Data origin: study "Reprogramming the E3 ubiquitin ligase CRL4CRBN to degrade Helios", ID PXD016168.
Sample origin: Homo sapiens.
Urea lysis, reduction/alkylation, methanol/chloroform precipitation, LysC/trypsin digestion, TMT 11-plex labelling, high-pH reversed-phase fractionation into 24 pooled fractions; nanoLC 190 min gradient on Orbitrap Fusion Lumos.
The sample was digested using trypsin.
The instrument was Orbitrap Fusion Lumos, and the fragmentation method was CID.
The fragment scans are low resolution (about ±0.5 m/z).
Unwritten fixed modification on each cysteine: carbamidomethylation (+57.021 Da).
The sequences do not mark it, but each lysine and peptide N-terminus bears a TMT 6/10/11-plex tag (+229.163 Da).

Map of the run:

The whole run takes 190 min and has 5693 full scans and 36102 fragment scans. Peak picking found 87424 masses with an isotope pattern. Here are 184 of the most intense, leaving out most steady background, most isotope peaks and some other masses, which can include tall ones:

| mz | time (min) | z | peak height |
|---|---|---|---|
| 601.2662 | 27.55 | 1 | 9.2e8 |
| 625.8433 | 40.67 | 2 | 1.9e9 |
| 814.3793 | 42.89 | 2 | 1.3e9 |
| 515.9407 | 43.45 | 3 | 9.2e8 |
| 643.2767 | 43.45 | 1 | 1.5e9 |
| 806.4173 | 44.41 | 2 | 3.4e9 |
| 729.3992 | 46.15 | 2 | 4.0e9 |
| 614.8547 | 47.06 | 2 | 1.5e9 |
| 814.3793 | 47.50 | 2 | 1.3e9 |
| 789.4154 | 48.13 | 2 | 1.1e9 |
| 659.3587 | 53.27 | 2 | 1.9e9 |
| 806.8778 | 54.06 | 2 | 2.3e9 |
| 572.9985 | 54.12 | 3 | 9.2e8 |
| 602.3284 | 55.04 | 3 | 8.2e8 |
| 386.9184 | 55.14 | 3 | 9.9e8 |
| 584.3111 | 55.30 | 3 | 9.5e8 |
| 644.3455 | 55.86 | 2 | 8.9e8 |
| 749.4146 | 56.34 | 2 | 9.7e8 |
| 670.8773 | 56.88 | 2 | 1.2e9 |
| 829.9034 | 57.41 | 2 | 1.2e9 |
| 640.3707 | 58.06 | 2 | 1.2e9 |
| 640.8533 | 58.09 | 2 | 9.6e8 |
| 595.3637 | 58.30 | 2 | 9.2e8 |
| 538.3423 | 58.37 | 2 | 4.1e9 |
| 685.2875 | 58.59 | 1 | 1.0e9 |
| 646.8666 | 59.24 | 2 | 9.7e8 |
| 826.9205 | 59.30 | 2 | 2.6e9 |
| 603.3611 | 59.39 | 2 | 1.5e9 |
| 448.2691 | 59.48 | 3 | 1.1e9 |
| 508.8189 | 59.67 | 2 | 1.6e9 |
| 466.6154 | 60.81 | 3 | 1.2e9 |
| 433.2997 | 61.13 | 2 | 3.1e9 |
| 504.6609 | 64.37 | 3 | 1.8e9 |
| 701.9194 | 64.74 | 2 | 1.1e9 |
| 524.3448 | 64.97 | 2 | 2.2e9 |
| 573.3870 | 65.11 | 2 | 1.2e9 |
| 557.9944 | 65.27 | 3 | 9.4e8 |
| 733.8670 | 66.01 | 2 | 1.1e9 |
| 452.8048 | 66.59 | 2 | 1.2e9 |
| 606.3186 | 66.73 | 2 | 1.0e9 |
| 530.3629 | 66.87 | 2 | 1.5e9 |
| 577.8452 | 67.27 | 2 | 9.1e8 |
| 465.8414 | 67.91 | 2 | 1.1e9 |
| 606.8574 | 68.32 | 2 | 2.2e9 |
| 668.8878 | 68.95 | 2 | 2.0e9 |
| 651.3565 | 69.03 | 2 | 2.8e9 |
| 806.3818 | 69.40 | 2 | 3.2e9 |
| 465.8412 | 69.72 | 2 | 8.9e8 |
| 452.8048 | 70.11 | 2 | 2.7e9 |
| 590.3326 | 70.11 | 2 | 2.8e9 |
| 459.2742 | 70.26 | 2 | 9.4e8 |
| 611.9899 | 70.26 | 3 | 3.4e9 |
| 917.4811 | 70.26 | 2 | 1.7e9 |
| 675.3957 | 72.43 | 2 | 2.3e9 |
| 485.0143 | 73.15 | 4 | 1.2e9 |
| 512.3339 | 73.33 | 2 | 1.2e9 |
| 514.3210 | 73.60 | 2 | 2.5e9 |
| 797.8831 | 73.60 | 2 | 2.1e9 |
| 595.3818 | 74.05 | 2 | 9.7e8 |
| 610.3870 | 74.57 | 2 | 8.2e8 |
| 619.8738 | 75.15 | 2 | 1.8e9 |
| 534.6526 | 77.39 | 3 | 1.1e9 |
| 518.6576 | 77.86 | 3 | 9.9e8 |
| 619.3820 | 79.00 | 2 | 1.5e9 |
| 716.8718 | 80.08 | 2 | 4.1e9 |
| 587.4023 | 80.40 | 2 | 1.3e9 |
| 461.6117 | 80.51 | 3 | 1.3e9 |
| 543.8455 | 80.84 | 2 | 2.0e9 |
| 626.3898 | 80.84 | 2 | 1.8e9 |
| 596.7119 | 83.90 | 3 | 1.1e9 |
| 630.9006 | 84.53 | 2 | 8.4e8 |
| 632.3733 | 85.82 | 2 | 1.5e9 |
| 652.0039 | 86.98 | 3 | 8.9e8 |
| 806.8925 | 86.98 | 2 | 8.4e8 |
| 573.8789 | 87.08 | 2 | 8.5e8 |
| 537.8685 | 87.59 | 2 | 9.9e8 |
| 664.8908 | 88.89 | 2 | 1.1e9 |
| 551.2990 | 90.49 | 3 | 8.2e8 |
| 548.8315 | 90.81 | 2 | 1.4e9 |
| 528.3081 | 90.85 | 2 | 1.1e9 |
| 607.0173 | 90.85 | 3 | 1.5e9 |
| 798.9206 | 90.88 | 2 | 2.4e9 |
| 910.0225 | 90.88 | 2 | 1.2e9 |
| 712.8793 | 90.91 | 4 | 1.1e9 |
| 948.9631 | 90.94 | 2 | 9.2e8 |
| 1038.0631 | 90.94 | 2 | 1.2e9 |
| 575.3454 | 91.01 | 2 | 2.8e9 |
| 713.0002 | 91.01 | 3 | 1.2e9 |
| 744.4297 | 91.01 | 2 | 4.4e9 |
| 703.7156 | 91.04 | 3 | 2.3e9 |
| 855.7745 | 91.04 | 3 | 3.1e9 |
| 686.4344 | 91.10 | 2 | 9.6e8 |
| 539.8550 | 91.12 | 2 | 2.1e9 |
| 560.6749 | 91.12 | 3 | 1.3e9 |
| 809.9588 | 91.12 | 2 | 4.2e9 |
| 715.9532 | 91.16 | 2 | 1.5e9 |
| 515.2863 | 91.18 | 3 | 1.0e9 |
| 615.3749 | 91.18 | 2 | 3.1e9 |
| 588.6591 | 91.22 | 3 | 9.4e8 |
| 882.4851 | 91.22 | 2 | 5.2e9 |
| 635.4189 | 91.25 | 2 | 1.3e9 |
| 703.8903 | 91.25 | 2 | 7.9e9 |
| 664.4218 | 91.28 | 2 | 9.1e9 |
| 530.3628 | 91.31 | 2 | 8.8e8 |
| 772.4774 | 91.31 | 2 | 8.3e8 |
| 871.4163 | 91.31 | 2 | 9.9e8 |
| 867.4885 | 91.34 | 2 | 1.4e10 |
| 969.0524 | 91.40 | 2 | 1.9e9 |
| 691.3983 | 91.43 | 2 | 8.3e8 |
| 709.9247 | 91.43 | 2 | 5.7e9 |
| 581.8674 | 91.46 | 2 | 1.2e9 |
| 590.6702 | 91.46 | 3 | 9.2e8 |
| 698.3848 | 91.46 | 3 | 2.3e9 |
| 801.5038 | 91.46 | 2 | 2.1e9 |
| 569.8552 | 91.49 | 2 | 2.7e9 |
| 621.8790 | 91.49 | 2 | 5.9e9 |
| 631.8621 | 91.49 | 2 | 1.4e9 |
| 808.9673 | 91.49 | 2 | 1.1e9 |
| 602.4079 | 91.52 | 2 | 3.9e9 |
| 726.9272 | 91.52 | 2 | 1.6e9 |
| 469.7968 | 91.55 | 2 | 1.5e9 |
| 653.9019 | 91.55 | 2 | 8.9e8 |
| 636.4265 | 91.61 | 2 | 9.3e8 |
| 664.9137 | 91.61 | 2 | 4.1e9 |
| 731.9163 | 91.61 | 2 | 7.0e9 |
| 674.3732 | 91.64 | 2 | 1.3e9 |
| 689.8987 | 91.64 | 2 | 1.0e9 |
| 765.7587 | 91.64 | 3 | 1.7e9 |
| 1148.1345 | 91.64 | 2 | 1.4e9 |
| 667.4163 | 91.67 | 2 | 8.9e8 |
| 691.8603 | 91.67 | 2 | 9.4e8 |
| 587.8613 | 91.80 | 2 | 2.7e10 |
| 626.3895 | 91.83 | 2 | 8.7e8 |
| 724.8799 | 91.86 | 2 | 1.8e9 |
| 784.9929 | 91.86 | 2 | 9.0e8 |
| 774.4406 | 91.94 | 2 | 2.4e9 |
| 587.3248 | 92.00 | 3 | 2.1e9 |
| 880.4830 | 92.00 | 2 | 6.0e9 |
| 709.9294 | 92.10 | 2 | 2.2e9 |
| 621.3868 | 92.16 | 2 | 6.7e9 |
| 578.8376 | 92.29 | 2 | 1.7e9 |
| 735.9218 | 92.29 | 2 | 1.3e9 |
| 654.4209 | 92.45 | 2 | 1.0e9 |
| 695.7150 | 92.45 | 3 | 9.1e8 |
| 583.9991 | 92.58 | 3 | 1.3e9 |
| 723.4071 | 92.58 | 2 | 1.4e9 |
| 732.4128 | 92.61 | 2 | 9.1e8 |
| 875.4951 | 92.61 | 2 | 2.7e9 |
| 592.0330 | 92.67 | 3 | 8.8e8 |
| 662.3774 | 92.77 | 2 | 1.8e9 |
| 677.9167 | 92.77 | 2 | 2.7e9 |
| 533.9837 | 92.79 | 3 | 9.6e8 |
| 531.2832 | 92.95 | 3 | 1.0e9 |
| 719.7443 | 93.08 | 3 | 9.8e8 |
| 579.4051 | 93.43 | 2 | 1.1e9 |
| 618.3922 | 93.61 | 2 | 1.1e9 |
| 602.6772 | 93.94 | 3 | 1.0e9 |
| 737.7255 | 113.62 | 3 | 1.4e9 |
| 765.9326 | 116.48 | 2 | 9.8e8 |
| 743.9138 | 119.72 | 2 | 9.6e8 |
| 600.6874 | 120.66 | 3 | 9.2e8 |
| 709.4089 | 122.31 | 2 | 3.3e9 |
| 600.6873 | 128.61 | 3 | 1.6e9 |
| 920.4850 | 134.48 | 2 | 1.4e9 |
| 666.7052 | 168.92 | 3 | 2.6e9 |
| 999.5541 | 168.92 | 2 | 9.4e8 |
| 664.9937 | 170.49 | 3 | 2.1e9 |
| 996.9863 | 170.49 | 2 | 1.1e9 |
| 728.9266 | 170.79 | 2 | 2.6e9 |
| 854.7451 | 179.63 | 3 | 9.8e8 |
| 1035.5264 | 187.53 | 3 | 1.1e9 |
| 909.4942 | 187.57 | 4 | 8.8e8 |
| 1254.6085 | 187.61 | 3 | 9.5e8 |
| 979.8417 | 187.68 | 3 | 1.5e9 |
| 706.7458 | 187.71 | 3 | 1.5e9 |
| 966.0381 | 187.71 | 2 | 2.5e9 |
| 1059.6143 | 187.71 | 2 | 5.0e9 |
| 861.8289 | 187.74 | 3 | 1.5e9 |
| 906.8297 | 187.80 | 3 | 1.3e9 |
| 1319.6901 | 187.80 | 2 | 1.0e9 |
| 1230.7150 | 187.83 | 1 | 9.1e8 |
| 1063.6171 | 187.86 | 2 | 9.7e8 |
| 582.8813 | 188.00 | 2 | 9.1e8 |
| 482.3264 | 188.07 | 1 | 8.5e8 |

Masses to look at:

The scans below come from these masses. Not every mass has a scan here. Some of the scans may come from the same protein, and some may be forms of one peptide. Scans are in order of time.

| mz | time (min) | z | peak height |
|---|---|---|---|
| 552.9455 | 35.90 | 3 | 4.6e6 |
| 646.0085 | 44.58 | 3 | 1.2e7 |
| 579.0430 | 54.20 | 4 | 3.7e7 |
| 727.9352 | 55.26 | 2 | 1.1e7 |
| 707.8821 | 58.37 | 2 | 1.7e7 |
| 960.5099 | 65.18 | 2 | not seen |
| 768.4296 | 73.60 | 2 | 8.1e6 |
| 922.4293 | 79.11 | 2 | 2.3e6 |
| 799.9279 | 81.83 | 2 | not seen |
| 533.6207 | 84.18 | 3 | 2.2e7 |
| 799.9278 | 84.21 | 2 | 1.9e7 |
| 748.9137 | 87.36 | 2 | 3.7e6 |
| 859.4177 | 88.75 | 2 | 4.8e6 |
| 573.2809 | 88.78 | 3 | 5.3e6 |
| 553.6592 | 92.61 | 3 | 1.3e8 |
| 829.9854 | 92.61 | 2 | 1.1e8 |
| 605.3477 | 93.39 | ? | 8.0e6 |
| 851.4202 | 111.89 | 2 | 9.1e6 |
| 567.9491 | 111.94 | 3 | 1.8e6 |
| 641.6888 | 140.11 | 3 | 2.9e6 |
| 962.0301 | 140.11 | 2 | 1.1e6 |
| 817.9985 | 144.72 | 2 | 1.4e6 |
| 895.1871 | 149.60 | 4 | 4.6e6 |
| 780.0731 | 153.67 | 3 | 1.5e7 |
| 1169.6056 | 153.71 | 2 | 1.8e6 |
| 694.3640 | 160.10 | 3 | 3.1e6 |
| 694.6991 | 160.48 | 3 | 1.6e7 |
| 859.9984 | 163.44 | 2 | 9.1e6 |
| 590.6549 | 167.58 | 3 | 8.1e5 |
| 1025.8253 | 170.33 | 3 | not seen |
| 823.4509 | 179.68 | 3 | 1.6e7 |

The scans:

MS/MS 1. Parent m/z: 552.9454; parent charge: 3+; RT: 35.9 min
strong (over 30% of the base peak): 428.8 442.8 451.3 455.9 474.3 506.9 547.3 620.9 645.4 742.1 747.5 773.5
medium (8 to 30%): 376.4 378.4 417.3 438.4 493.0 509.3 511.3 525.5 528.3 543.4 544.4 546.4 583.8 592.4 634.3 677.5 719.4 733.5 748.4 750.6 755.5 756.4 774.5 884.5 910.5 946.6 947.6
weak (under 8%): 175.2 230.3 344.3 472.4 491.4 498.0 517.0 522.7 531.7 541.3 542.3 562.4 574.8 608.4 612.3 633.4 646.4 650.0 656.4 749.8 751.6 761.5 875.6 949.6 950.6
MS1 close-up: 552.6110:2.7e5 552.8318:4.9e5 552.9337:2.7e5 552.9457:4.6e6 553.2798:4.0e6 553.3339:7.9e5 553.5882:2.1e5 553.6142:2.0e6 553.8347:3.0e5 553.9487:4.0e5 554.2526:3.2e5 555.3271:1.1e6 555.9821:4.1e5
Explained peaks: 506.9 [b6 2+] | 747.5 [b4] | 773.5 [y6] | 645.4 [y5] | 442.8 [b5 2+] | 455.9 [y7 2+] | 620.9 [b8 2+] | 474.3 [b2] | 742.1 [b10 2+] | 634.3 [b3] | 546.4 [y4] | 592.4 [y9 2+] | 417.3 [y3] | 910.5 [y7] | 884.5 [b5] | 755.5 [y6-H2O] | 719.4 [a4] | 677.5 [b9 2+] | 378.4 [y6-H2O 2+] | 774.5 [y6 isotope] | 528.3 [y4-H2O] | 748.4 [b4 isotope] | 646.4 [y5 isotope] | 175.2 [y1] | 650.0 [y10 2+]
Suggested sequence: EDCIHQVELER - high, 99%
Source protein: Centrosomal protein of 120 kDa (CEP120, Q8N960)

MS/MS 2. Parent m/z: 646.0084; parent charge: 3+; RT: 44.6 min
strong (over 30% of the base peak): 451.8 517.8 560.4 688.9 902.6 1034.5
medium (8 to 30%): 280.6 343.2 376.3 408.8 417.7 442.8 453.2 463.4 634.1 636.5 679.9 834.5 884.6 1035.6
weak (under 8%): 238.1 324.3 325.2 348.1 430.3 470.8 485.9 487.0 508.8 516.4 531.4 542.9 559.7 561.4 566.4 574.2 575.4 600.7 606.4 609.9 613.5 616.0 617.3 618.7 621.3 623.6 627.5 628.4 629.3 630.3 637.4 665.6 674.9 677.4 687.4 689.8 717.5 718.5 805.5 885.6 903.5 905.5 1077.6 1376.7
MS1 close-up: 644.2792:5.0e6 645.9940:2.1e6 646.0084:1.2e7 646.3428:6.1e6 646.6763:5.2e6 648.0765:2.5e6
Explained peaks: 1034.5 [b8] | 451.8 [y7 2+] | 560.4 [y3] | 517.8 [b8 2+] | 688.9 [b12 2+] | 902.6 [y7] | 442.8 [y7-H2O 2+] | 636.5 [b11-H2O 2+] | 679.9 [b12-H2O 2+] | 453.2 [b7 2+] | 884.6 [y7-H2O] | 834.5 [b6] | 1035.6 [b8 isotope] | 343.2 [b1] | 280.6 [y3 2+] | 463.4 [y2] | 376.3 [y1] | 417.7 [b6 2+] | 609.9 [b10 2+] | 508.8 [b8-H2O 2+] | 561.4 [y3 isotope] | 905.5 [b7] | 629.3 [y4-H2O] | 1376.7 [b12] | 718.5 [y5] | 903.5 [y7 isotope] | 566.4 [b9 2+] | 430.3 [a2] | 324.3 [y4 2+] | 687.4 [b5] | 516.4 [y8 2+] | 542.9 [y9-H2O 2+] | 805.5 [y6] | 885.6 [y7-H2O isotope] | 630.3 [y4-H2O isotope]
Suggested sequence: IDAGTM[Oxidation]AEPSASPSK - high, 99%
Source protein: Uncharacterized protein C9orf40 (C9orf40, Q8IXQ3)

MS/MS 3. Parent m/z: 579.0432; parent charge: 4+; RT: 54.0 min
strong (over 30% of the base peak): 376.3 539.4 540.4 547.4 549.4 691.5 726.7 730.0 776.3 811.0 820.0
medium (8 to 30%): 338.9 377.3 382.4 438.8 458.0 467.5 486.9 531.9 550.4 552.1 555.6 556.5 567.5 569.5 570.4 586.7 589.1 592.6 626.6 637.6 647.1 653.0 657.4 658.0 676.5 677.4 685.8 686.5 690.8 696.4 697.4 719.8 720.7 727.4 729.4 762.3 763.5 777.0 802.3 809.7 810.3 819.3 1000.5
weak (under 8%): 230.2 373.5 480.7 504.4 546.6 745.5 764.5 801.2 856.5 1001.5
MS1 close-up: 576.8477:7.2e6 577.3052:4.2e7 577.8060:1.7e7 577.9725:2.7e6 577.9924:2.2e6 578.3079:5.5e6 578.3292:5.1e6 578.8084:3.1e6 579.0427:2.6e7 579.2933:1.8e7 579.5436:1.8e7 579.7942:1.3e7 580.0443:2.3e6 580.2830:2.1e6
Explained peaks: 539.4 [y2] | 726.7 [b11 2+] | 376.3 [y1] | 776.3 [b12 2+] | 549.4 [b3] | 338.9 [y3 2+] | 696.4 [b4] | 438.8 [y9 3+] | 589.1 [y8 2+ or y13 3+] | 729.4 [y11 2+] | 382.4 [y4 2+] | 467.5 [y6 2+] | 626.6 [b9 2+] | 690.8 [b10 2+] | 809.7 [y12 2+] | 550.4 [b3 isotope] | 697.4 [b4 isotope] | 486.9 [y11 3+] | 676.5 [y3] | 763.5 [y4] | 657.4 [y9 2+] | 569.5 [b8 2+] | 685.8 [y10 2+] | 819.3 [b13 2+] | 377.3 [y1 isotope] | 1000.5 [b7] | 531.9 [y7 2+] | 745.5 [y4-H2O] | 764.5 [y4 isotope] | 856.5 [b5]
Suggested sequence: YGVFCSGHNEAVSHYK - high, 99%
Source protein: Rho guanine nucleotide exchange factor 18 (ARHGEF18, Q6ZSZ5)

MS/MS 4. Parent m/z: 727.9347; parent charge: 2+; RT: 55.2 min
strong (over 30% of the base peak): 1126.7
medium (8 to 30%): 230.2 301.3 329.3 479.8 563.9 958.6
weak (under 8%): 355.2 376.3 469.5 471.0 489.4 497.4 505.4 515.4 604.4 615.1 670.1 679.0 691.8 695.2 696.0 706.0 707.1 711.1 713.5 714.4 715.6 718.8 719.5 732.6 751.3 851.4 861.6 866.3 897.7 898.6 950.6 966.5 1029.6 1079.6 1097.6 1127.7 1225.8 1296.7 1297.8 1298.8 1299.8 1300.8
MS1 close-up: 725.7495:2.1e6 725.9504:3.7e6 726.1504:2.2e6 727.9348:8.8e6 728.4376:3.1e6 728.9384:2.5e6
Explained peaks: 1126.7 [y8] | 329.3 [b1] | 958.6 [y6] | 563.9 [y8 2+] | 479.8 [y6 2+] | 301.3 [a1] | 505.4 [y2] | 376.3 [y1] | 497.4 [b3] | 1127.7 [y8 isotope] | 1079.6 [b8] | 604.4 [y3] | 851.4 [b6] | 732.6 [y4] | 950.6 [b7] | 714.4 [y4-H2O]
Suggested sequence: VPAPEQVEK - high, 99%
Source protein: DNA replication ATP-dependent helicase/nuclease DNA2 (DNA2, P51530)

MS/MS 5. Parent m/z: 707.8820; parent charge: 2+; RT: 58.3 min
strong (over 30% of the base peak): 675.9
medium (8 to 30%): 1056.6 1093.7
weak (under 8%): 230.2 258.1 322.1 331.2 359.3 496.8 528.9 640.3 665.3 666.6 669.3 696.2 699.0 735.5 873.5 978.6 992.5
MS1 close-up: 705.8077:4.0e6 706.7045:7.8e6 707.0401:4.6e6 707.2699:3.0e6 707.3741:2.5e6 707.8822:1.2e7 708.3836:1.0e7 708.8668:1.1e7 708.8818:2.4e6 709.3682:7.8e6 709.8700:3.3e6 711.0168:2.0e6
Explained peaks: 1093.7 [b9] | 1056.6 [y10] | 359.3 [b1] | 322.1 [y2] | 528.9 [y10 2+] | 699.0 [p-H2O 2+] | 331.2 [a1] | 978.6 [b8]
Suggested sequence: EPPLGGVVDM[Oxidation]R - fairly high, 90%
Source protein: SHC-transforming protein 1 (SHC1, P29353)

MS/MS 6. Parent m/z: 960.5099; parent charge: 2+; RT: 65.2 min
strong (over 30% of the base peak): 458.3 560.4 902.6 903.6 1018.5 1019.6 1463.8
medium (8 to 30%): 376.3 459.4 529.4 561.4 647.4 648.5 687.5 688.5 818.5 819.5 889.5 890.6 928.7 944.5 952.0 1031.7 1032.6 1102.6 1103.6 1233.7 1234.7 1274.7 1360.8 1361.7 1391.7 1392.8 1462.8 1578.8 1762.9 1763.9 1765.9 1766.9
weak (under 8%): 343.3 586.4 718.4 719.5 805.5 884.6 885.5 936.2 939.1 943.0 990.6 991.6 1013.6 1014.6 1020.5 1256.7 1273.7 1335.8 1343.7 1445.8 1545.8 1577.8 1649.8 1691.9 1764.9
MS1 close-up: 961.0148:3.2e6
Relative to scan 2, the neutral mass is about 16.00 Da lighter. The peaks in common include that scan's b1, b5, y1, y3, y5, y6 and y7. Shifted by that mass: scan 2's b6 to 818.5, b7 to 889.5, b8 to 1018.5, b12 to 1360.8.
Explained peaks: 902.6 [y7] | 1018.5 [b8] | 560.4 [y3] | 458.3 [b2] | 889.5 [b7] | 818.5 [b6] | 647.4 [y4] | 561.4 [y3 isotope] | 1462.8 [y13] | 687.5 [b5] | 819.5 [b6 isotope] | 1102.6 [y9] | 1031.7 [y8] | 459.4 [b2 isotope] | 1360.8 [b12] | 376.3 [y1] | 1233.7 [y10] | 529.4 [b3] | 1391.7 [y12] | 688.5 [b5 isotope] | 586.4 [b4] | 1014.6 [y8-NH3] | 343.3 [b1] | 1343.7 [b12-NH3] | 718.4 [y5] | 990.6 [a8] | 805.5 [y6] | 1577.8 [y14] | 885.5 [y7-NH3] | 1445.8 [y13-NH3] | 1013.6 [y8-H2O] | 884.6 [y7-H2O] | 1273.7 [b11] | 1256.7 [b11-NH3]
Suggested sequence: IDAGTMAEPSASPSK - high, 99%
Source protein: Uncharacterized protein C9orf40 (C9orf40, Q8IXQ3)

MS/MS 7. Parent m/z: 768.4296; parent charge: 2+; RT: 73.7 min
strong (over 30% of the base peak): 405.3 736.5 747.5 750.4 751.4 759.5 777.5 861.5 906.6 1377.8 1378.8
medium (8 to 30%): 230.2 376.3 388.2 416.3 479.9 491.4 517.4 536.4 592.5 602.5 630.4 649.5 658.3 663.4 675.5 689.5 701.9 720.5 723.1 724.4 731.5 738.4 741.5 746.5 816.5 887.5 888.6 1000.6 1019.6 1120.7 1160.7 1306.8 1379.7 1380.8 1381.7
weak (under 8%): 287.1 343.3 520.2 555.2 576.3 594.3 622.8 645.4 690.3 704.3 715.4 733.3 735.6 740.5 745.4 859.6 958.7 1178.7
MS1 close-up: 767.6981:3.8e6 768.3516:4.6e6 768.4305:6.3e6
Explained peaks: 759.5 [p-H2O 2+] | 777.5 [y5] | 906.6 [y6] | 536.4 [y2] | 1120.7 [y8] | 887.5 [b7] | 517.4 [b3] | 630.4 [b4] | 1000.6 [b8] | 649.5 [y3] | 416.3 [b2] | 1019.6 [y7] | 376.3 [y1] | 741.5 [b5-H2O] | 816.5 [b6] | 720.5 [y4] | 388.2 [a2] | 1160.7 [b9] | 731.5 [a5] | 602.5 [a4] | 859.6 [a7] | 287.1 [b1]
Suggested sequence: GETIEGALCK - high, 99%
Source protein: Serine protease FAM111B (FAM111B, Q6SJ93)

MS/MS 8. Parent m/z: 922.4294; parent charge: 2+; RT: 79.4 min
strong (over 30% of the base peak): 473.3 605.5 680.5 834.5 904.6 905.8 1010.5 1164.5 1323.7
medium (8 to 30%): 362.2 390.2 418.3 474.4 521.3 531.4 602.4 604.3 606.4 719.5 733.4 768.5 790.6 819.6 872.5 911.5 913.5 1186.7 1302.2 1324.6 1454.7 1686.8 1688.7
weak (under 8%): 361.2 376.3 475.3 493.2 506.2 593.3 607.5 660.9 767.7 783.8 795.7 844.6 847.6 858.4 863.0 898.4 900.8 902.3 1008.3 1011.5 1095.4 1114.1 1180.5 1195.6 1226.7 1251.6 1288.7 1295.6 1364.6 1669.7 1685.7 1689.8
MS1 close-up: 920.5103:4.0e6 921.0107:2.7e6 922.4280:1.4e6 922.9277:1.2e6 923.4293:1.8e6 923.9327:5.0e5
Explained peaks: 834.5 [b5] | 1010.5 [y9] | 1323.7 [y12] | 680.5 [y6] | 1164.5 [b8] | 521.3 [b2] | 1454.7 [y13] | 390.2 [b1] | 913.5 [p-H2O 2+] | 719.5 [b4] | 1324.6 [y12 isotope] | 362.2 [a1] | 1364.6 [b10] | 493.2 [a2] | 1251.6 [b9] | 1011.5 [y9 isotope] | 1226.7 [y11] | 1669.7 [b13] | 593.3 [y5]
Suggested sequence: CMPTDSQDSLFASR - high, 99%
Source protein: Nuclear pore complex protein Nup205 (NUP205, Q92621)

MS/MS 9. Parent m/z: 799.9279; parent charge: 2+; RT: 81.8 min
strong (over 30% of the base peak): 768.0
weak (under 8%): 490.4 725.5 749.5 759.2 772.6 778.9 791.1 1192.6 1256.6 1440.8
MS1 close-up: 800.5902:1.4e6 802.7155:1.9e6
Explained peaks: 791.1 [p-H2O 2+] | 1256.6 [y8] | 749.5 [y4] | 490.4 [y2]
Suggested sequence: LCM[Oxidation]SLMQNK - medium, 80% or LCMSLM[Oxidation]QNK - very low, 10%
Source protein: 26S proteasome non-ATPase regulatory subunit 1 (PSMD1, Q99460)

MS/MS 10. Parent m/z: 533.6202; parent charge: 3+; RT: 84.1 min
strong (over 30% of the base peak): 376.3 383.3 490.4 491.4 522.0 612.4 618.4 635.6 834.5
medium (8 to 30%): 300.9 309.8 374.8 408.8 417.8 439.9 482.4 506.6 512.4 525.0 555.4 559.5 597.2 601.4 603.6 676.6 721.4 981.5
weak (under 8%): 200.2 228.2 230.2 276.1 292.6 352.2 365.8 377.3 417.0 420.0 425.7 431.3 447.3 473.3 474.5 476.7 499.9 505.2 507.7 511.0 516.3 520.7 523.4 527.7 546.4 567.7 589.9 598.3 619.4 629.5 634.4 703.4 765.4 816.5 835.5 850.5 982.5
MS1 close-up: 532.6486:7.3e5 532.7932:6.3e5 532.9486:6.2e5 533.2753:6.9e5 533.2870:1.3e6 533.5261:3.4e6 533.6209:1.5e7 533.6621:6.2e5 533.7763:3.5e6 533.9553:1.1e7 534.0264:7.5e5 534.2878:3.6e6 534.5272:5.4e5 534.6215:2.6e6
Explained peaks: 491.4 [b6 2+] | 618.4 [y3] | 834.5 [b5] | 490.4 [y2] | 383.3 [y4 2+] | 376.3 [y1] | 612.4 [b8 2+] | 482.4 [b6-H2O 2+] | 981.5 [b6] | 309.8 [y3 2+] | 721.4 [b4] | 408.8 [b5-H2O 2+] | 439.9 [y5 2+] | 555.4 [b7 2+] | 417.8 [b5 2+] | 601.4 [y3-NH3] | 603.6 [b8-H2O 2+] | 835.5 [b5 isotope] | 634.4 [b3] | 765.4 [y4] | 703.4 [b4-H2O] | 619.4 [y3 isotope] | 473.3 [y2-NH3] | 377.3 [y1 isotope] | 816.5 [b5-H2O] | 982.5 [b6 isotope]
Suggested sequence: LCMSLM[Oxidation]QNK - high, 99%
Source protein: 26S proteasome non-ATPase regulatory subunit 1 (PSMD1, Q99460)

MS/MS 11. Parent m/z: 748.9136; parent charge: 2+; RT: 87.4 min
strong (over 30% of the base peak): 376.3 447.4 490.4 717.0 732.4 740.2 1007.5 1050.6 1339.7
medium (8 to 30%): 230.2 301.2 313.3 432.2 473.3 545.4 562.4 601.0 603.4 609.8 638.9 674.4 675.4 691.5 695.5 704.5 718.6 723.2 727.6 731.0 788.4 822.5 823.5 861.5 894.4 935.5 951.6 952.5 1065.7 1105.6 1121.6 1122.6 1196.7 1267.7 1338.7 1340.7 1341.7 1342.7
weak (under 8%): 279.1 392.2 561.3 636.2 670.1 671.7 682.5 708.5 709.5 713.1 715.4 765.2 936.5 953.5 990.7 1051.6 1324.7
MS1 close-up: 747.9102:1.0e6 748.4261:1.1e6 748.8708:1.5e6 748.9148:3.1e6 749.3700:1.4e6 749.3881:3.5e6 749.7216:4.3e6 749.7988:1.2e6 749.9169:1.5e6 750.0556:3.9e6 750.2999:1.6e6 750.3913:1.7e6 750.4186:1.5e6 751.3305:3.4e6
Explained peaks: 1050.6 [b7] | 447.4 [y2] | 740.2 [p-H2O 2+] | 376.3 [y1] | 1121.6 [b8] | 952.5 [y6] | 674.4 [b4] | 432.2 [b2] | 823.5 [y5] | 545.4 [b3] | 1065.7 [y7] | 1196.7 [y8] | 935.5 [b6] | 301.2 [b1] | 562.4 [y3] | 788.4 [b5] | 675.4 [b4 isotope] | 691.5 [y4-H2O] | 1122.6 [b8 isotope] | 709.5 [y4] | 953.5 [y6 isotope] | 1051.6 [b7 isotope] | 936.5 [b6 isotope]
Suggested sequence: AMIENFN[Deamidated]AK - high, 99%
Source protein: N-alpha-acetyltransferase 10 (NAA10, P41227) (or a close relative)

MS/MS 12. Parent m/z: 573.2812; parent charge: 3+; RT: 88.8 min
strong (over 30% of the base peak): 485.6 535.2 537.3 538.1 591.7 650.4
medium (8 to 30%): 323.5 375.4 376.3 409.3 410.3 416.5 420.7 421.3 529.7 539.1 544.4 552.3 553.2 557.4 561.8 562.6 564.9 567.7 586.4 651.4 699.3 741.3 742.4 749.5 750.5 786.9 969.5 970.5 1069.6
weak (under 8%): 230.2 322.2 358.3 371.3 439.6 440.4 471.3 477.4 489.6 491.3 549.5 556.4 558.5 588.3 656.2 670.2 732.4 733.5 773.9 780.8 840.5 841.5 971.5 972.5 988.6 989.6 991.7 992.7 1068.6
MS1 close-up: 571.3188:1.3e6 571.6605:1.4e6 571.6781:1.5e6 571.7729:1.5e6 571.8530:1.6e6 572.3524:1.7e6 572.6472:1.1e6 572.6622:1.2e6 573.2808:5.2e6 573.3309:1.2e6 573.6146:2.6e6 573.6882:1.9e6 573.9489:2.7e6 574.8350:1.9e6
Explained peaks: 535.2 [b7 2+] | 485.6 [b6 2+] | 537.3 [y4] | 591.7 [b8 2+] | 650.4 [y5] | 409.3 [y3] | 969.5 [b6] | 699.3 [b10 2+] | 651.4 [y5 isotope] | 567.7 [p-H2O 3+] | 375.4 [y6 2+] | 749.5 [y6] | 741.3 [b4] | 410.3 [y3 isotope] | 420.7 [b5 2+] | 322.2 [y2] | 1068.6 [b7] | 840.5 [b5] | 732.4 [y6-NH3]
Suggested sequence: YMGCVEVLQSM[Oxidation]R - high, 99%
Source protein: SHC-transforming protein 1 (SHC1, P29353) (or a close relative)

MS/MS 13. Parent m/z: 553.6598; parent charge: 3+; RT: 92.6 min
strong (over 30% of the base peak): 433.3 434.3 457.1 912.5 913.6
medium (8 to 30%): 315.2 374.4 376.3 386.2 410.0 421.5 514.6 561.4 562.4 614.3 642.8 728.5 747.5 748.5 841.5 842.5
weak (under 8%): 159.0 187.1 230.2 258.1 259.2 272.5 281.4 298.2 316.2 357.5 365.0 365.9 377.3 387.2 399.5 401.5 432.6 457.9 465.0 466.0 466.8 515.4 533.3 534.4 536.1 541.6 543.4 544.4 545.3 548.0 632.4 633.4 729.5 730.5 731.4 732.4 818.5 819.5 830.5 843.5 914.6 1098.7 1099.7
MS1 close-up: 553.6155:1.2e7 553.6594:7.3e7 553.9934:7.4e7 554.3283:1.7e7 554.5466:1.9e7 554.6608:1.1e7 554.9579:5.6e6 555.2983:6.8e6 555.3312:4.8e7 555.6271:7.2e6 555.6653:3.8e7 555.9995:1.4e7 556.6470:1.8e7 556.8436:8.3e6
Explained peaks: 433.3 [y2] | 457.1 [b7 2+] | 912.5 [b7] | 434.3 [y2 isotope] | 421.5 [b6 2+] | 374.4 [y4 2+] | 561.4 [y3] | 614.3 [b9 2+] | 841.5 [b6] | 747.5 [y4] | 376.3 [y1] | 410.0 [y5 2+] | 728.5 [b5] | 159.0 [imm. W] | 544.4 [y3-NH3] | 281.4 [y3 2+] | 365.0 [b5 2+] | 545.3 [y3-NH3 isotope] | 818.5 [y5] | 377.3 [y1 isotope] | 1098.7 [b8]
Suggested sequence: QLDAAIAWQGK - high, 99%
Source protein: Protein misato homolog 1 (MSTO1, Q9BUK6)

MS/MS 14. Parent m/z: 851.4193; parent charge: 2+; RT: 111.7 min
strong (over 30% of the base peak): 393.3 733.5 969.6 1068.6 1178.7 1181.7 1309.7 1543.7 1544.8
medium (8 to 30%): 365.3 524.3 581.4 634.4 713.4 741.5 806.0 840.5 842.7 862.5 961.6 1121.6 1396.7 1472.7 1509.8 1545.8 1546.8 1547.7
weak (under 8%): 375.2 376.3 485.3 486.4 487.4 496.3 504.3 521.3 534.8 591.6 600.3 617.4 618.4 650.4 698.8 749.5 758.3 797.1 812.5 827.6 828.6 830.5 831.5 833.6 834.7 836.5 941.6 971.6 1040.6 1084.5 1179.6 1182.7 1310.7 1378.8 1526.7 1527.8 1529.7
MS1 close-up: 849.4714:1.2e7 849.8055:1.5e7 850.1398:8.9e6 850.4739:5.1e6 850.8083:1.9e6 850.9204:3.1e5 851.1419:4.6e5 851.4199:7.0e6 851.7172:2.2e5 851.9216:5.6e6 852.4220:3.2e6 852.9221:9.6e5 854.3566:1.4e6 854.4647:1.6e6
Relative to scan 12, the neutral mass is about 16.00 Da lighter. Shared peaks include scan 12's b4, b5, b6 and b7. Shifted by that mass: scan 12's y4 to 521.3, y5 to 634.4, y6 to 733.5.
Explained peaks: 1309.7 [y11] | 969.6 [b6] | 1178.7 [y10] | 1068.6 [b7] | 733.5 [y6] | 393.3 [y3 or b1] | 1181.7 [b8] | 741.5 [b4] | 524.3 [b2] | 842.7 [p-H2O 2+] | 961.6 [y8] | 634.4 [y5] | 862.5 [y7] | 1121.6 [y9] | 365.3 [a1] | 840.5 [b5] | 581.4 [b3] | 1396.7 [b10] | 1509.8 [b11-H2O] | 713.4 [a4] | 521.3 [y4] | 812.5 [a5] | 1527.8 [b11] | 496.3 [a2] | 1310.7 [y11 isotope] | 941.6 [a6] | 376.3 [y3-NH3] | 1378.8 [b10-H2O] | 1179.6 [y10 isotope] | 1040.6 [a7] | 504.3 [y4-NH3] | 617.4 [y5-NH3] | 375.2 [y3-H2O] | 1182.7 [b8 isotope]
Suggested sequence: YMGCVEVLQSMR - high, 99%
Source protein: SHC-transforming protein 1 (SHC1, P29353) (or a close relative)

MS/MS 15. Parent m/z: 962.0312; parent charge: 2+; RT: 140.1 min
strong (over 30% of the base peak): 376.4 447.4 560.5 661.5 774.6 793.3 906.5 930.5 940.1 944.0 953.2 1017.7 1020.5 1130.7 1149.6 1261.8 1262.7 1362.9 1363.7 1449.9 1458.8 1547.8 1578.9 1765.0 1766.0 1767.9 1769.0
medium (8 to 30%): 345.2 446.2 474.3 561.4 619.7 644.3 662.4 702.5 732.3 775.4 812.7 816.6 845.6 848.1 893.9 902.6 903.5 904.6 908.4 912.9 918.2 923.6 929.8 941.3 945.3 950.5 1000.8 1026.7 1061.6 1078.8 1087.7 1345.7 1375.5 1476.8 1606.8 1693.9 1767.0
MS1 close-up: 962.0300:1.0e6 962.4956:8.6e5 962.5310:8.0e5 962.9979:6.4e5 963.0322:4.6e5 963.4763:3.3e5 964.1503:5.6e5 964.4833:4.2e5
Explained peaks: 1149.6 [b8] | 953.2 [p-H2O 2+] | 1017.7 [y7] | 1547.8 [b12] | 906.5 [b6] | 661.5 [y4] | 1130.7 [y8] | 774.6 [y5] | 1262.7 [b9] | 376.4 [y1] | 447.4 [y2] | 793.3 [b5] | 1458.8 [b11-H2O] | 1261.8 [y9] | 1449.9 [y11] | 1020.5 [b7] | 1578.9 [y12] | 1363.7 [b10] | 1362.9 [y10] | 560.5 [y3] | 903.5 [y6] | 662.4 [b4] | 1345.7 [b10-H2O] | 904.6 [y6 isotope] | 474.3 [b2] | 1476.8 [b11] | 345.2 [b1] | 446.2 [a2] | 644.3 [b4-H2O]
Suggested sequence: DESTMINEITLAK - high, 99%
Source protein: Protein PRR14L (PRR14L, Q5THK1)

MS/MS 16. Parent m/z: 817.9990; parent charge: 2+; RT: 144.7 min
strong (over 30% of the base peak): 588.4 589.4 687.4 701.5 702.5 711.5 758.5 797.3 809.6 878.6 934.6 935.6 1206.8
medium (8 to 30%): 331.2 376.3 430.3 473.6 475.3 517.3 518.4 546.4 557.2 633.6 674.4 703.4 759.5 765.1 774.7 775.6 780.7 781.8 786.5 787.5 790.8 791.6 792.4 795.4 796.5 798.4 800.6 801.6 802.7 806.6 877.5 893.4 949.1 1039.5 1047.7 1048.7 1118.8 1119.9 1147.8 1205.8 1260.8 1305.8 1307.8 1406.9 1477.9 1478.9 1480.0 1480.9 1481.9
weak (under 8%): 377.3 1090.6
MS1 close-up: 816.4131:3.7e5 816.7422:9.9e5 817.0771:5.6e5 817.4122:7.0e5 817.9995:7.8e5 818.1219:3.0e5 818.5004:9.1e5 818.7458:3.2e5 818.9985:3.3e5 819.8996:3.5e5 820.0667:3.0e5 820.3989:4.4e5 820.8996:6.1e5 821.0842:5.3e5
Explained peaks: 588.4 [b4] | 934.6 [y7] | 701.5 [b5] | 702.5 [b5 isotope] | 589.4 [b4 isotope] | 758.5 [b6] | 376.3 [y1] | 877.5 [y6] | 517.3 [b3] | 1047.7 [y8] | 430.3 [b2] | 546.4 [y3] | 633.6 [y4] | 1118.8 [y9] | 331.2 [b1] | 1205.8 [y10] | 377.3 [y1 isotope]
Suggested sequence: TVSAIGPFSGLK - high, 99%
Source protein: KRR1 small subunit processome component homolog (KRR1, Q13601)

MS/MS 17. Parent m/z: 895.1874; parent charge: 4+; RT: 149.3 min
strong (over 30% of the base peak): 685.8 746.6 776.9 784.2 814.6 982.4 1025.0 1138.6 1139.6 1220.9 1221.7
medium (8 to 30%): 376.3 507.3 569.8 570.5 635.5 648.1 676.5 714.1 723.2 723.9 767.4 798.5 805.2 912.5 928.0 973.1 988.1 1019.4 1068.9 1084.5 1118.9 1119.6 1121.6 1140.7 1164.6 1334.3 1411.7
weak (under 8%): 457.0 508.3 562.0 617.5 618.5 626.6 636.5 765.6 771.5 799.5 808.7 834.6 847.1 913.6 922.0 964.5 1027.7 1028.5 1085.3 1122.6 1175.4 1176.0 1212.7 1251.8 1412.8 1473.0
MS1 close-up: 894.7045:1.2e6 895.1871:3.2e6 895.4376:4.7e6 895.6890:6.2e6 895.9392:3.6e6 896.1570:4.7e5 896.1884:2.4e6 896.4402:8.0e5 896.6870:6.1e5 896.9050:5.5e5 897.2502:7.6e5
Explained peaks: 1138.6 [y7] | 1025.0 [y14 2+] | 685.8 [b15 3+] | 1220.9 [b18 2+] | 1139.6 [y7 isotope] | 723.2 [b16 3+] | 635.5 [y3] | 507.3 [y2] | 569.8 [y7 2+ or b8-H2O 2+] | 1084.5 [b16 2+] | 798.5 [y4] | 912.5 [y5 or b6] | 376.3 [y1] | 1121.6 [y7-NH3] | 1411.7 [y9] | 508.3 [y2 isotope] | 618.5 [y3-NH3] | 636.5 [y3 isotope] | 1412.8 [y9 isotope] | 1027.7 [b15 2+] | 626.6 [y8 2+] | 799.5 [y4 isotope] | 1122.6 [y7-NH3 isotope] | 765.6 [b11 2+] | 1251.8 [y8]
Suggested sequence: NARPEDLMNMQHCNLLCLPENYQMK - high, 98%
Source protein: N-alpha-acetyltransferase 10 (NAA10, P41227)

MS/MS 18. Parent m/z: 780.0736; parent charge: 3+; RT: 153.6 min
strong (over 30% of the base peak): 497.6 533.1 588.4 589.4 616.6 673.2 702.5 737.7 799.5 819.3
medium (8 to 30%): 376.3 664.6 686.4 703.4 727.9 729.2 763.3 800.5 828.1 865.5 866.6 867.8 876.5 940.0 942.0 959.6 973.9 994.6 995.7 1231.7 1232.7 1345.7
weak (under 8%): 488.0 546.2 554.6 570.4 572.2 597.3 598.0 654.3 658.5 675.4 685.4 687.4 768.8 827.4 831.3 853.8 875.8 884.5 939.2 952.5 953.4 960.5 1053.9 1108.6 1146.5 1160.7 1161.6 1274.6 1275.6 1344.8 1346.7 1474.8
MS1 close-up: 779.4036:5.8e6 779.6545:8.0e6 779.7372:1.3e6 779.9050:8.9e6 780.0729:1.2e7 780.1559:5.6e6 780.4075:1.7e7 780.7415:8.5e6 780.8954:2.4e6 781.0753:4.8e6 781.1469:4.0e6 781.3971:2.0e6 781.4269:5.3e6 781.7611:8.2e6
Explained peaks: 616.6 [b9 2+] | 588.4 [y3] | 737.7 [b11 2+] | 673.2 [b10 2+] | 589.4 [y3 isotope] | 819.3 [b12 2+] | 702.5 [y4] | 799.5 [b5] | 865.5 [y5] | 800.5 [b5 isotope] | 703.4 [y4 isotope] | 866.6 [y5 isotope] | 994.6 [y6] | 959.6 [b6] | 376.3 [y1] | 686.4 [b4] | 1231.7 [b9] | 1344.8 [b10] | 685.4 [y4-NH3] | 960.5 [b6 isotope] | 1160.7 [b8] | 570.4 [y3-H2O] | 658.5 [a4] | 687.4 [b4 isotope]
Suggested sequence: DIDLICSNALEYNPDK - high, 99%
Source protein: ATPase family AAA domain-containing protein 2B (ATAD2B, Q9ULI0)

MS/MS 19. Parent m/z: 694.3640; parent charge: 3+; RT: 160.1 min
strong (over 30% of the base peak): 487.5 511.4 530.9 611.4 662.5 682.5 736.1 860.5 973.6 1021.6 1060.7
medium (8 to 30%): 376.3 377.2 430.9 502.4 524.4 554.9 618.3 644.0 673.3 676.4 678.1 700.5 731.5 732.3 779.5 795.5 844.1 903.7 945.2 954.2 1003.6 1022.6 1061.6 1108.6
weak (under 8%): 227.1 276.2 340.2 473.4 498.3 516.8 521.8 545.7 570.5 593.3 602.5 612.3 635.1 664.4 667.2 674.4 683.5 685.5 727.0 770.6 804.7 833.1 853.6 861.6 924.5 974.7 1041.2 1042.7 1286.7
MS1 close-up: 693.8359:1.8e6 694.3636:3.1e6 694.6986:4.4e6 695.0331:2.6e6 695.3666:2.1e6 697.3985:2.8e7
Explained peaks: 511.4 [y9 2+] | 1060.7 [b7] | 1021.6 [y9] | 530.9 [b7 2+] | 682.5 [y6] | 611.4 [y5] | 736.1 [b11 2+] | 860.5 [b5] | 487.5 [b6 2+] | 973.6 [b6] | 945.2 [b15-H2O 2+] | 903.7 [b14 2+] | 554.9 [y10 2+] | 795.5 [y7] | 731.5 [b4] | 524.4 [y4] | 502.4 [y9-H2O 2+] | 644.0 [b9 2+] | 1061.6 [b7 isotope] | 700.5 [b10 2+] | 844.1 [b13-H2O 2+] | 377.2 [y3] | 1022.6 [y9 isotope] | 430.9 [b5 2+] | 779.5 [b12 2+] | 954.2 [b15 2+] | 1108.6 [y10] | 1003.6 [y9-H2O] | 618.3 [b3] | 683.5 [y6 isotope] | 1042.7 [b7-H2O] | 570.5 [b8-H2O 2+] | 276.2 [y2] | 924.5 [y8] | 635.1 [b9-H2O 2+] | 664.4 [y6-H2O] | 602.5 [y11-H2O 2+] | 1286.7 [b9] | 974.7 [b6 isotope] | 861.6 [b5 isotope] | 612.3 [y5 isotope] | 593.3 [y5-H2O] | 727.0 [b11-H2O 2+] | 770.6 [b12-H2O 2+]
Suggested sequence: TWTLELSPELASM[Oxidation]TTR - high, 99%
Source protein: Nuclear pore complex protein Nup205 (NUP205, Q92621)

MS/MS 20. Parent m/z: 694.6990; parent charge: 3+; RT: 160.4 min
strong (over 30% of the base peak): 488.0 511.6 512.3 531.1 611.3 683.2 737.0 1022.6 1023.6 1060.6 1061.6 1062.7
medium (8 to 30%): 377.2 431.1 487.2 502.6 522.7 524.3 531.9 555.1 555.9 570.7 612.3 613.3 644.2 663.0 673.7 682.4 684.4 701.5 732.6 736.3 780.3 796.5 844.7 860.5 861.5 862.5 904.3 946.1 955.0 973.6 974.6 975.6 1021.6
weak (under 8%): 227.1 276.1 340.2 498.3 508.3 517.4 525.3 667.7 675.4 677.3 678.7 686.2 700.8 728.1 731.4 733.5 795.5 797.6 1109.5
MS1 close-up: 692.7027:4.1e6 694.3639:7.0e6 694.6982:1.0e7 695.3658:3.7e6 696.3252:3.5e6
Explained peaks: 511.6 [y9 2+] | 611.3 [y5] | 1060.6 [b7] | 1021.6 [y9] | 682.4 [y6] | 860.5 [b5] | 736.3 [b11 2+] | 555.1 [y10 2+] | 973.6 [b6] | 732.6 [y13 2+] | 377.2 [y3] | 524.3 [y4] | 731.4 [b4] | 276.1 [y2] | 517.4 [b2] | 795.5 [y7]
Suggested sequence: TWTLELSPELASM[Oxidation]TTR as its M+1 isotope - high, 99%
Source protein: Nuclear pore complex protein Nup205 (NUP205, Q92621)

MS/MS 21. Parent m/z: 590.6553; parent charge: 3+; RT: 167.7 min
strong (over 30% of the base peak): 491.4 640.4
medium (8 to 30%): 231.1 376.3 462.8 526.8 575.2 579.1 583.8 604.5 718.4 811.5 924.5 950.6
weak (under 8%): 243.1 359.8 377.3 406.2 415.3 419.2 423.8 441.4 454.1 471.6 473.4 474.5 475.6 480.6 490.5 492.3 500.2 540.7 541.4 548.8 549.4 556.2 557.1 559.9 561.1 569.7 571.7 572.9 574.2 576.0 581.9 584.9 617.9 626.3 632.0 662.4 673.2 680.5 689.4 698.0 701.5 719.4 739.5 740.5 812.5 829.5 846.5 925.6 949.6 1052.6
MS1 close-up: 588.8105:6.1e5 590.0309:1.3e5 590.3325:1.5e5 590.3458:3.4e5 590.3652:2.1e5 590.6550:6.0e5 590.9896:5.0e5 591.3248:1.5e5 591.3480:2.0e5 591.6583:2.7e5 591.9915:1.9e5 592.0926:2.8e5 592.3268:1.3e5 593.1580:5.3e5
Explained peaks: 640.4 [b9 2+] | 491.4 [y2] | 462.8 [b6 2+] | 811.5 [b5] | 583.8 [b8 2+] | 376.3 [y1] | 924.5 [b6] | 604.5 [y3] | 718.4 [y4] | 526.8 [b7 2+] | 492.3 [y2 isotope] | 423.8 [y5 2+] | 680.5 [b4] | 1052.6 [b7] | 701.5 [y4-NH3] | 812.5 [b5 isotope] | 846.5 [y5] | 925.6 [b6 isotope] | 377.3 [y1 isotope] | 719.4 [y4 isotope] | 662.4 [b4-H2O]
Suggested sequence: SFSEMLQNLDK - high, 99%
Source protein: Centlein (CNTLN, Q9NXG0)

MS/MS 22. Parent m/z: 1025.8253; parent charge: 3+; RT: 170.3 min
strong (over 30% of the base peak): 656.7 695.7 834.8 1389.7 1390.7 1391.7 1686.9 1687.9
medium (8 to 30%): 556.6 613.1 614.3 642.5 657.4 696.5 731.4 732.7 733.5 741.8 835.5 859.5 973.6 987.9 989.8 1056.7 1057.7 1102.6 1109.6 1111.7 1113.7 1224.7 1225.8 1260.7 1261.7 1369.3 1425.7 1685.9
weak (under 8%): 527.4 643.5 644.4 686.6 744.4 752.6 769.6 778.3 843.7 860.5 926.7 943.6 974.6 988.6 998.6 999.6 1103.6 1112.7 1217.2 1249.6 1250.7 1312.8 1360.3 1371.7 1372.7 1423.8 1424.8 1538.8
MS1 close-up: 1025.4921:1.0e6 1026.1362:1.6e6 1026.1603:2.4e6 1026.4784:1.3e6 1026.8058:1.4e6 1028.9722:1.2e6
Explained peaks: 695.7 [y14 2+] | 1389.7 [y14] | 834.8 [b14-H2O 2+] | 656.7 [b11 2+] | 613.1 [b10 2+] | 1685.9 [b14] | 642.5 [b4] | 859.5 [y8] | 973.6 [y10] | 1224.7 [b10] | 731.4 [y7] | 1111.7 [b9] | 1372.7 [y14-NH3] | 1112.7 [b9 isotope] | 974.6 [y10 isotope] | 998.6 [b8] | 644.4 [y6] | 643.5 [b4 isotope] | 843.7 [b14 2+] | 527.4 [b3] | 1371.7 [y14-H2O] | 860.5 [y8 isotope] | 1217.2 [y24 2+]
Suggested sequence: SPLDPDSGLLSCTLPN[Deamidated]GFGGQSGPEGER as its M+1 isotope - fairly high, 90%
Source protein: Sentrin-specific protease 3 (SENP3, Q9H4L4)

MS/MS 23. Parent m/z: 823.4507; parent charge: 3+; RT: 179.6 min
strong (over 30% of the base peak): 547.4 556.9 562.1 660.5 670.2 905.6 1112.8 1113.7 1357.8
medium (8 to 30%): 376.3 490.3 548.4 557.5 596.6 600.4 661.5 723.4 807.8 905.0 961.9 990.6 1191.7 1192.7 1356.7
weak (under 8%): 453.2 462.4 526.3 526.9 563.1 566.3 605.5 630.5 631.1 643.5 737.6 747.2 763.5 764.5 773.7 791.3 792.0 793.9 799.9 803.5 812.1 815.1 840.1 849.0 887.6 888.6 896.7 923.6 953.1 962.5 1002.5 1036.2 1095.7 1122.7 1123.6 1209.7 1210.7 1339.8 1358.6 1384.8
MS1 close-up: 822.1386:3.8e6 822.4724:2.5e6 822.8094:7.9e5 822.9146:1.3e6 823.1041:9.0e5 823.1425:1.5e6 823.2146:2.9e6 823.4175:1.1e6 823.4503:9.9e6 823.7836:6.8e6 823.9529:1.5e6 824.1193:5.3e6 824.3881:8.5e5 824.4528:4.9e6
Explained peaks: 660.5 [y4] | 1112.8 [y9] | 547.4 [y3] | 670.2 [b10-H2O 2+] | 1113.7 [y9 isotope] | 562.1 [b8 2+] | 556.9 [y9 2+] | 905.0 [b15 2+] | 1356.7 [b10] | 596.6 [b9-H2O 2+] | 961.9 [b16 2+] | 661.5 [y4 isotope] | 548.4 [y3 isotope] | 490.3 [y2] | 600.4 [b4] | 1191.7 [b9-H2O] | 376.3 [y1] | 887.6 [y6] | 763.5 [b5] | 630.5 [y10 2+] | 1095.7 [y9-NH3] | 1209.7 [b9] | 923.6 [b6] | 1122.7 [b8] | 643.5 [y4-NH3] | 888.6 [y6 isotope] | 605.5 [b9 2+]
Suggested sequence: LGTVYCQASFPGANIIGNK - high, 99%
Source protein: Glucocorticoid receptor (NR3C1, P04150)

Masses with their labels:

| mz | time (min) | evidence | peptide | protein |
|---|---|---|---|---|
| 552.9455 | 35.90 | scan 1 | EDCIHQVELER | CEP120 |
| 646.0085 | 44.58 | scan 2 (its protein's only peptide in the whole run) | IDAGTM[Oxidation]AEPSASPSK | C9orf40 (rests on one peptide) |
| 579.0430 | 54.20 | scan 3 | YGVFCSGHNEAVSHYK | ARHGEF18 |
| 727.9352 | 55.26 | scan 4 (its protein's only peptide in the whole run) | VPAPEQVEK | DNA2 (rests on one peptide) |
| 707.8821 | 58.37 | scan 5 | EPPLGGVVDM[Oxidation]R | SHC1 |
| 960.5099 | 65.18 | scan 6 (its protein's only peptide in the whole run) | IDAGTMAEPSASPSK | C9orf40 (rests on one peptide) |
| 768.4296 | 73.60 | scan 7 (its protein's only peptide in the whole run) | GETIEGALCK | FAM111B (rests on one peptide) |
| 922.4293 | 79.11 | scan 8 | CMPTDSQDSLFASR | NUP205 |
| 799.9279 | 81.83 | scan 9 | LCM[Oxidation]SLMQNK (site uncertain) | PSMD1 |
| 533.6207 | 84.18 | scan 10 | LCMSLM[Oxidation]QNK | PSMD1 |
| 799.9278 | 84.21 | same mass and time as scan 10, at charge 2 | LCMSLM[Oxidation]QNK | PSMD1 |
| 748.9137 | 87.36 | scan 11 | AMIENFN[Deamidated]AK | NAA10 (or a close relative) |
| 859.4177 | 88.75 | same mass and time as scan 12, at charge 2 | YMGCVEVLQSM[Oxidation]R | SHC1 (or a close relative) |
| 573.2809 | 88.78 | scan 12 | YMGCVEVLQSM[Oxidation]R | SHC1 (or a close relative) |
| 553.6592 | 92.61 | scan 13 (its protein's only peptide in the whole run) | QLDAAIAWQGK | MSTO1 (rests on one peptide) |
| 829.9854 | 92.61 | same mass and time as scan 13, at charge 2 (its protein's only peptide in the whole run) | QLDAAIAWQGK | MSTO1 (rests on one peptide) |
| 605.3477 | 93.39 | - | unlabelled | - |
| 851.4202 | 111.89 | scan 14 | YMGCVEVLQSMR | SHC1 (or a close relative) |
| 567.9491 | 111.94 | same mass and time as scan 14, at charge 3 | YMGCVEVLQSMR | SHC1 (or a close relative) |
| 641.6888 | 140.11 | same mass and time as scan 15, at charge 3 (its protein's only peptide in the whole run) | DESTMINEITLAK | PRR14L (rests on one peptide) |
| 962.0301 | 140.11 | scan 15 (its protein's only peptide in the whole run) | DESTMINEITLAK | PRR14L (rests on one peptide) |
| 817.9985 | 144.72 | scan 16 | TVSAIGPFSGLK | KRR1 |
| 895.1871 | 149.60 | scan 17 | NARPEDLMNMQHCNLLCLPENYQMK | NAA10 |
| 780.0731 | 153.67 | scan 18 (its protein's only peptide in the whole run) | DIDLICSNALEYNPDK | ATAD2B (rests on one peptide) |
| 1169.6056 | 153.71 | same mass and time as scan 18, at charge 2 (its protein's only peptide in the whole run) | DIDLICSNALEYNPDK | ATAD2B (rests on one peptide) |
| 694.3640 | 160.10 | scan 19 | TWTLELSPELASM[Oxidation]TTR | NUP205 |
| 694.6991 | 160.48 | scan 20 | TWTLELSPELASM[Oxidation]TTR as its M+1 isotope | NUP205 |
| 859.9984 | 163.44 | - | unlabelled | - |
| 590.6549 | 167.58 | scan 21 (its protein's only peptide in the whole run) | SFSEMLQNLDK | CNTLN (rests on one peptide) |
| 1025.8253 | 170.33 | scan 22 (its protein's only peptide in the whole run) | SPLDPDSGLLSCTLPN[Deamidated]GFGGQSGPEGER as its M+1 isotope | SENP3 (rests on one peptide) |
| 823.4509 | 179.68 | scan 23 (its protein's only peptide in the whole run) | LGTVYCQASFPGANIIGNK | NR3C1 (rests on one peptide) |

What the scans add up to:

- Scans 5, 12 and 14: 2 peptides of SHC-transforming protein 1 (SHC1, P29353). These scans cover residues 166-177 and 357-367 of its 583 residues. 1 of the peptides could also come from a close relative.
- Scans 8, 19 and 20: 2 peptides of Nuclear pore complex protein Nup205 (NUP205, Q92621). These scans cover residues 157-172 and 1915-1928 of its 2012 residues.
- Scans 11 and 17: 2 peptides of N-alpha-acetyltransferase 10 (NAA10, P41227). These scans cover residues 5-29 and 97-105 of its 235 residues. 1 of the peptides could also come from a close relative.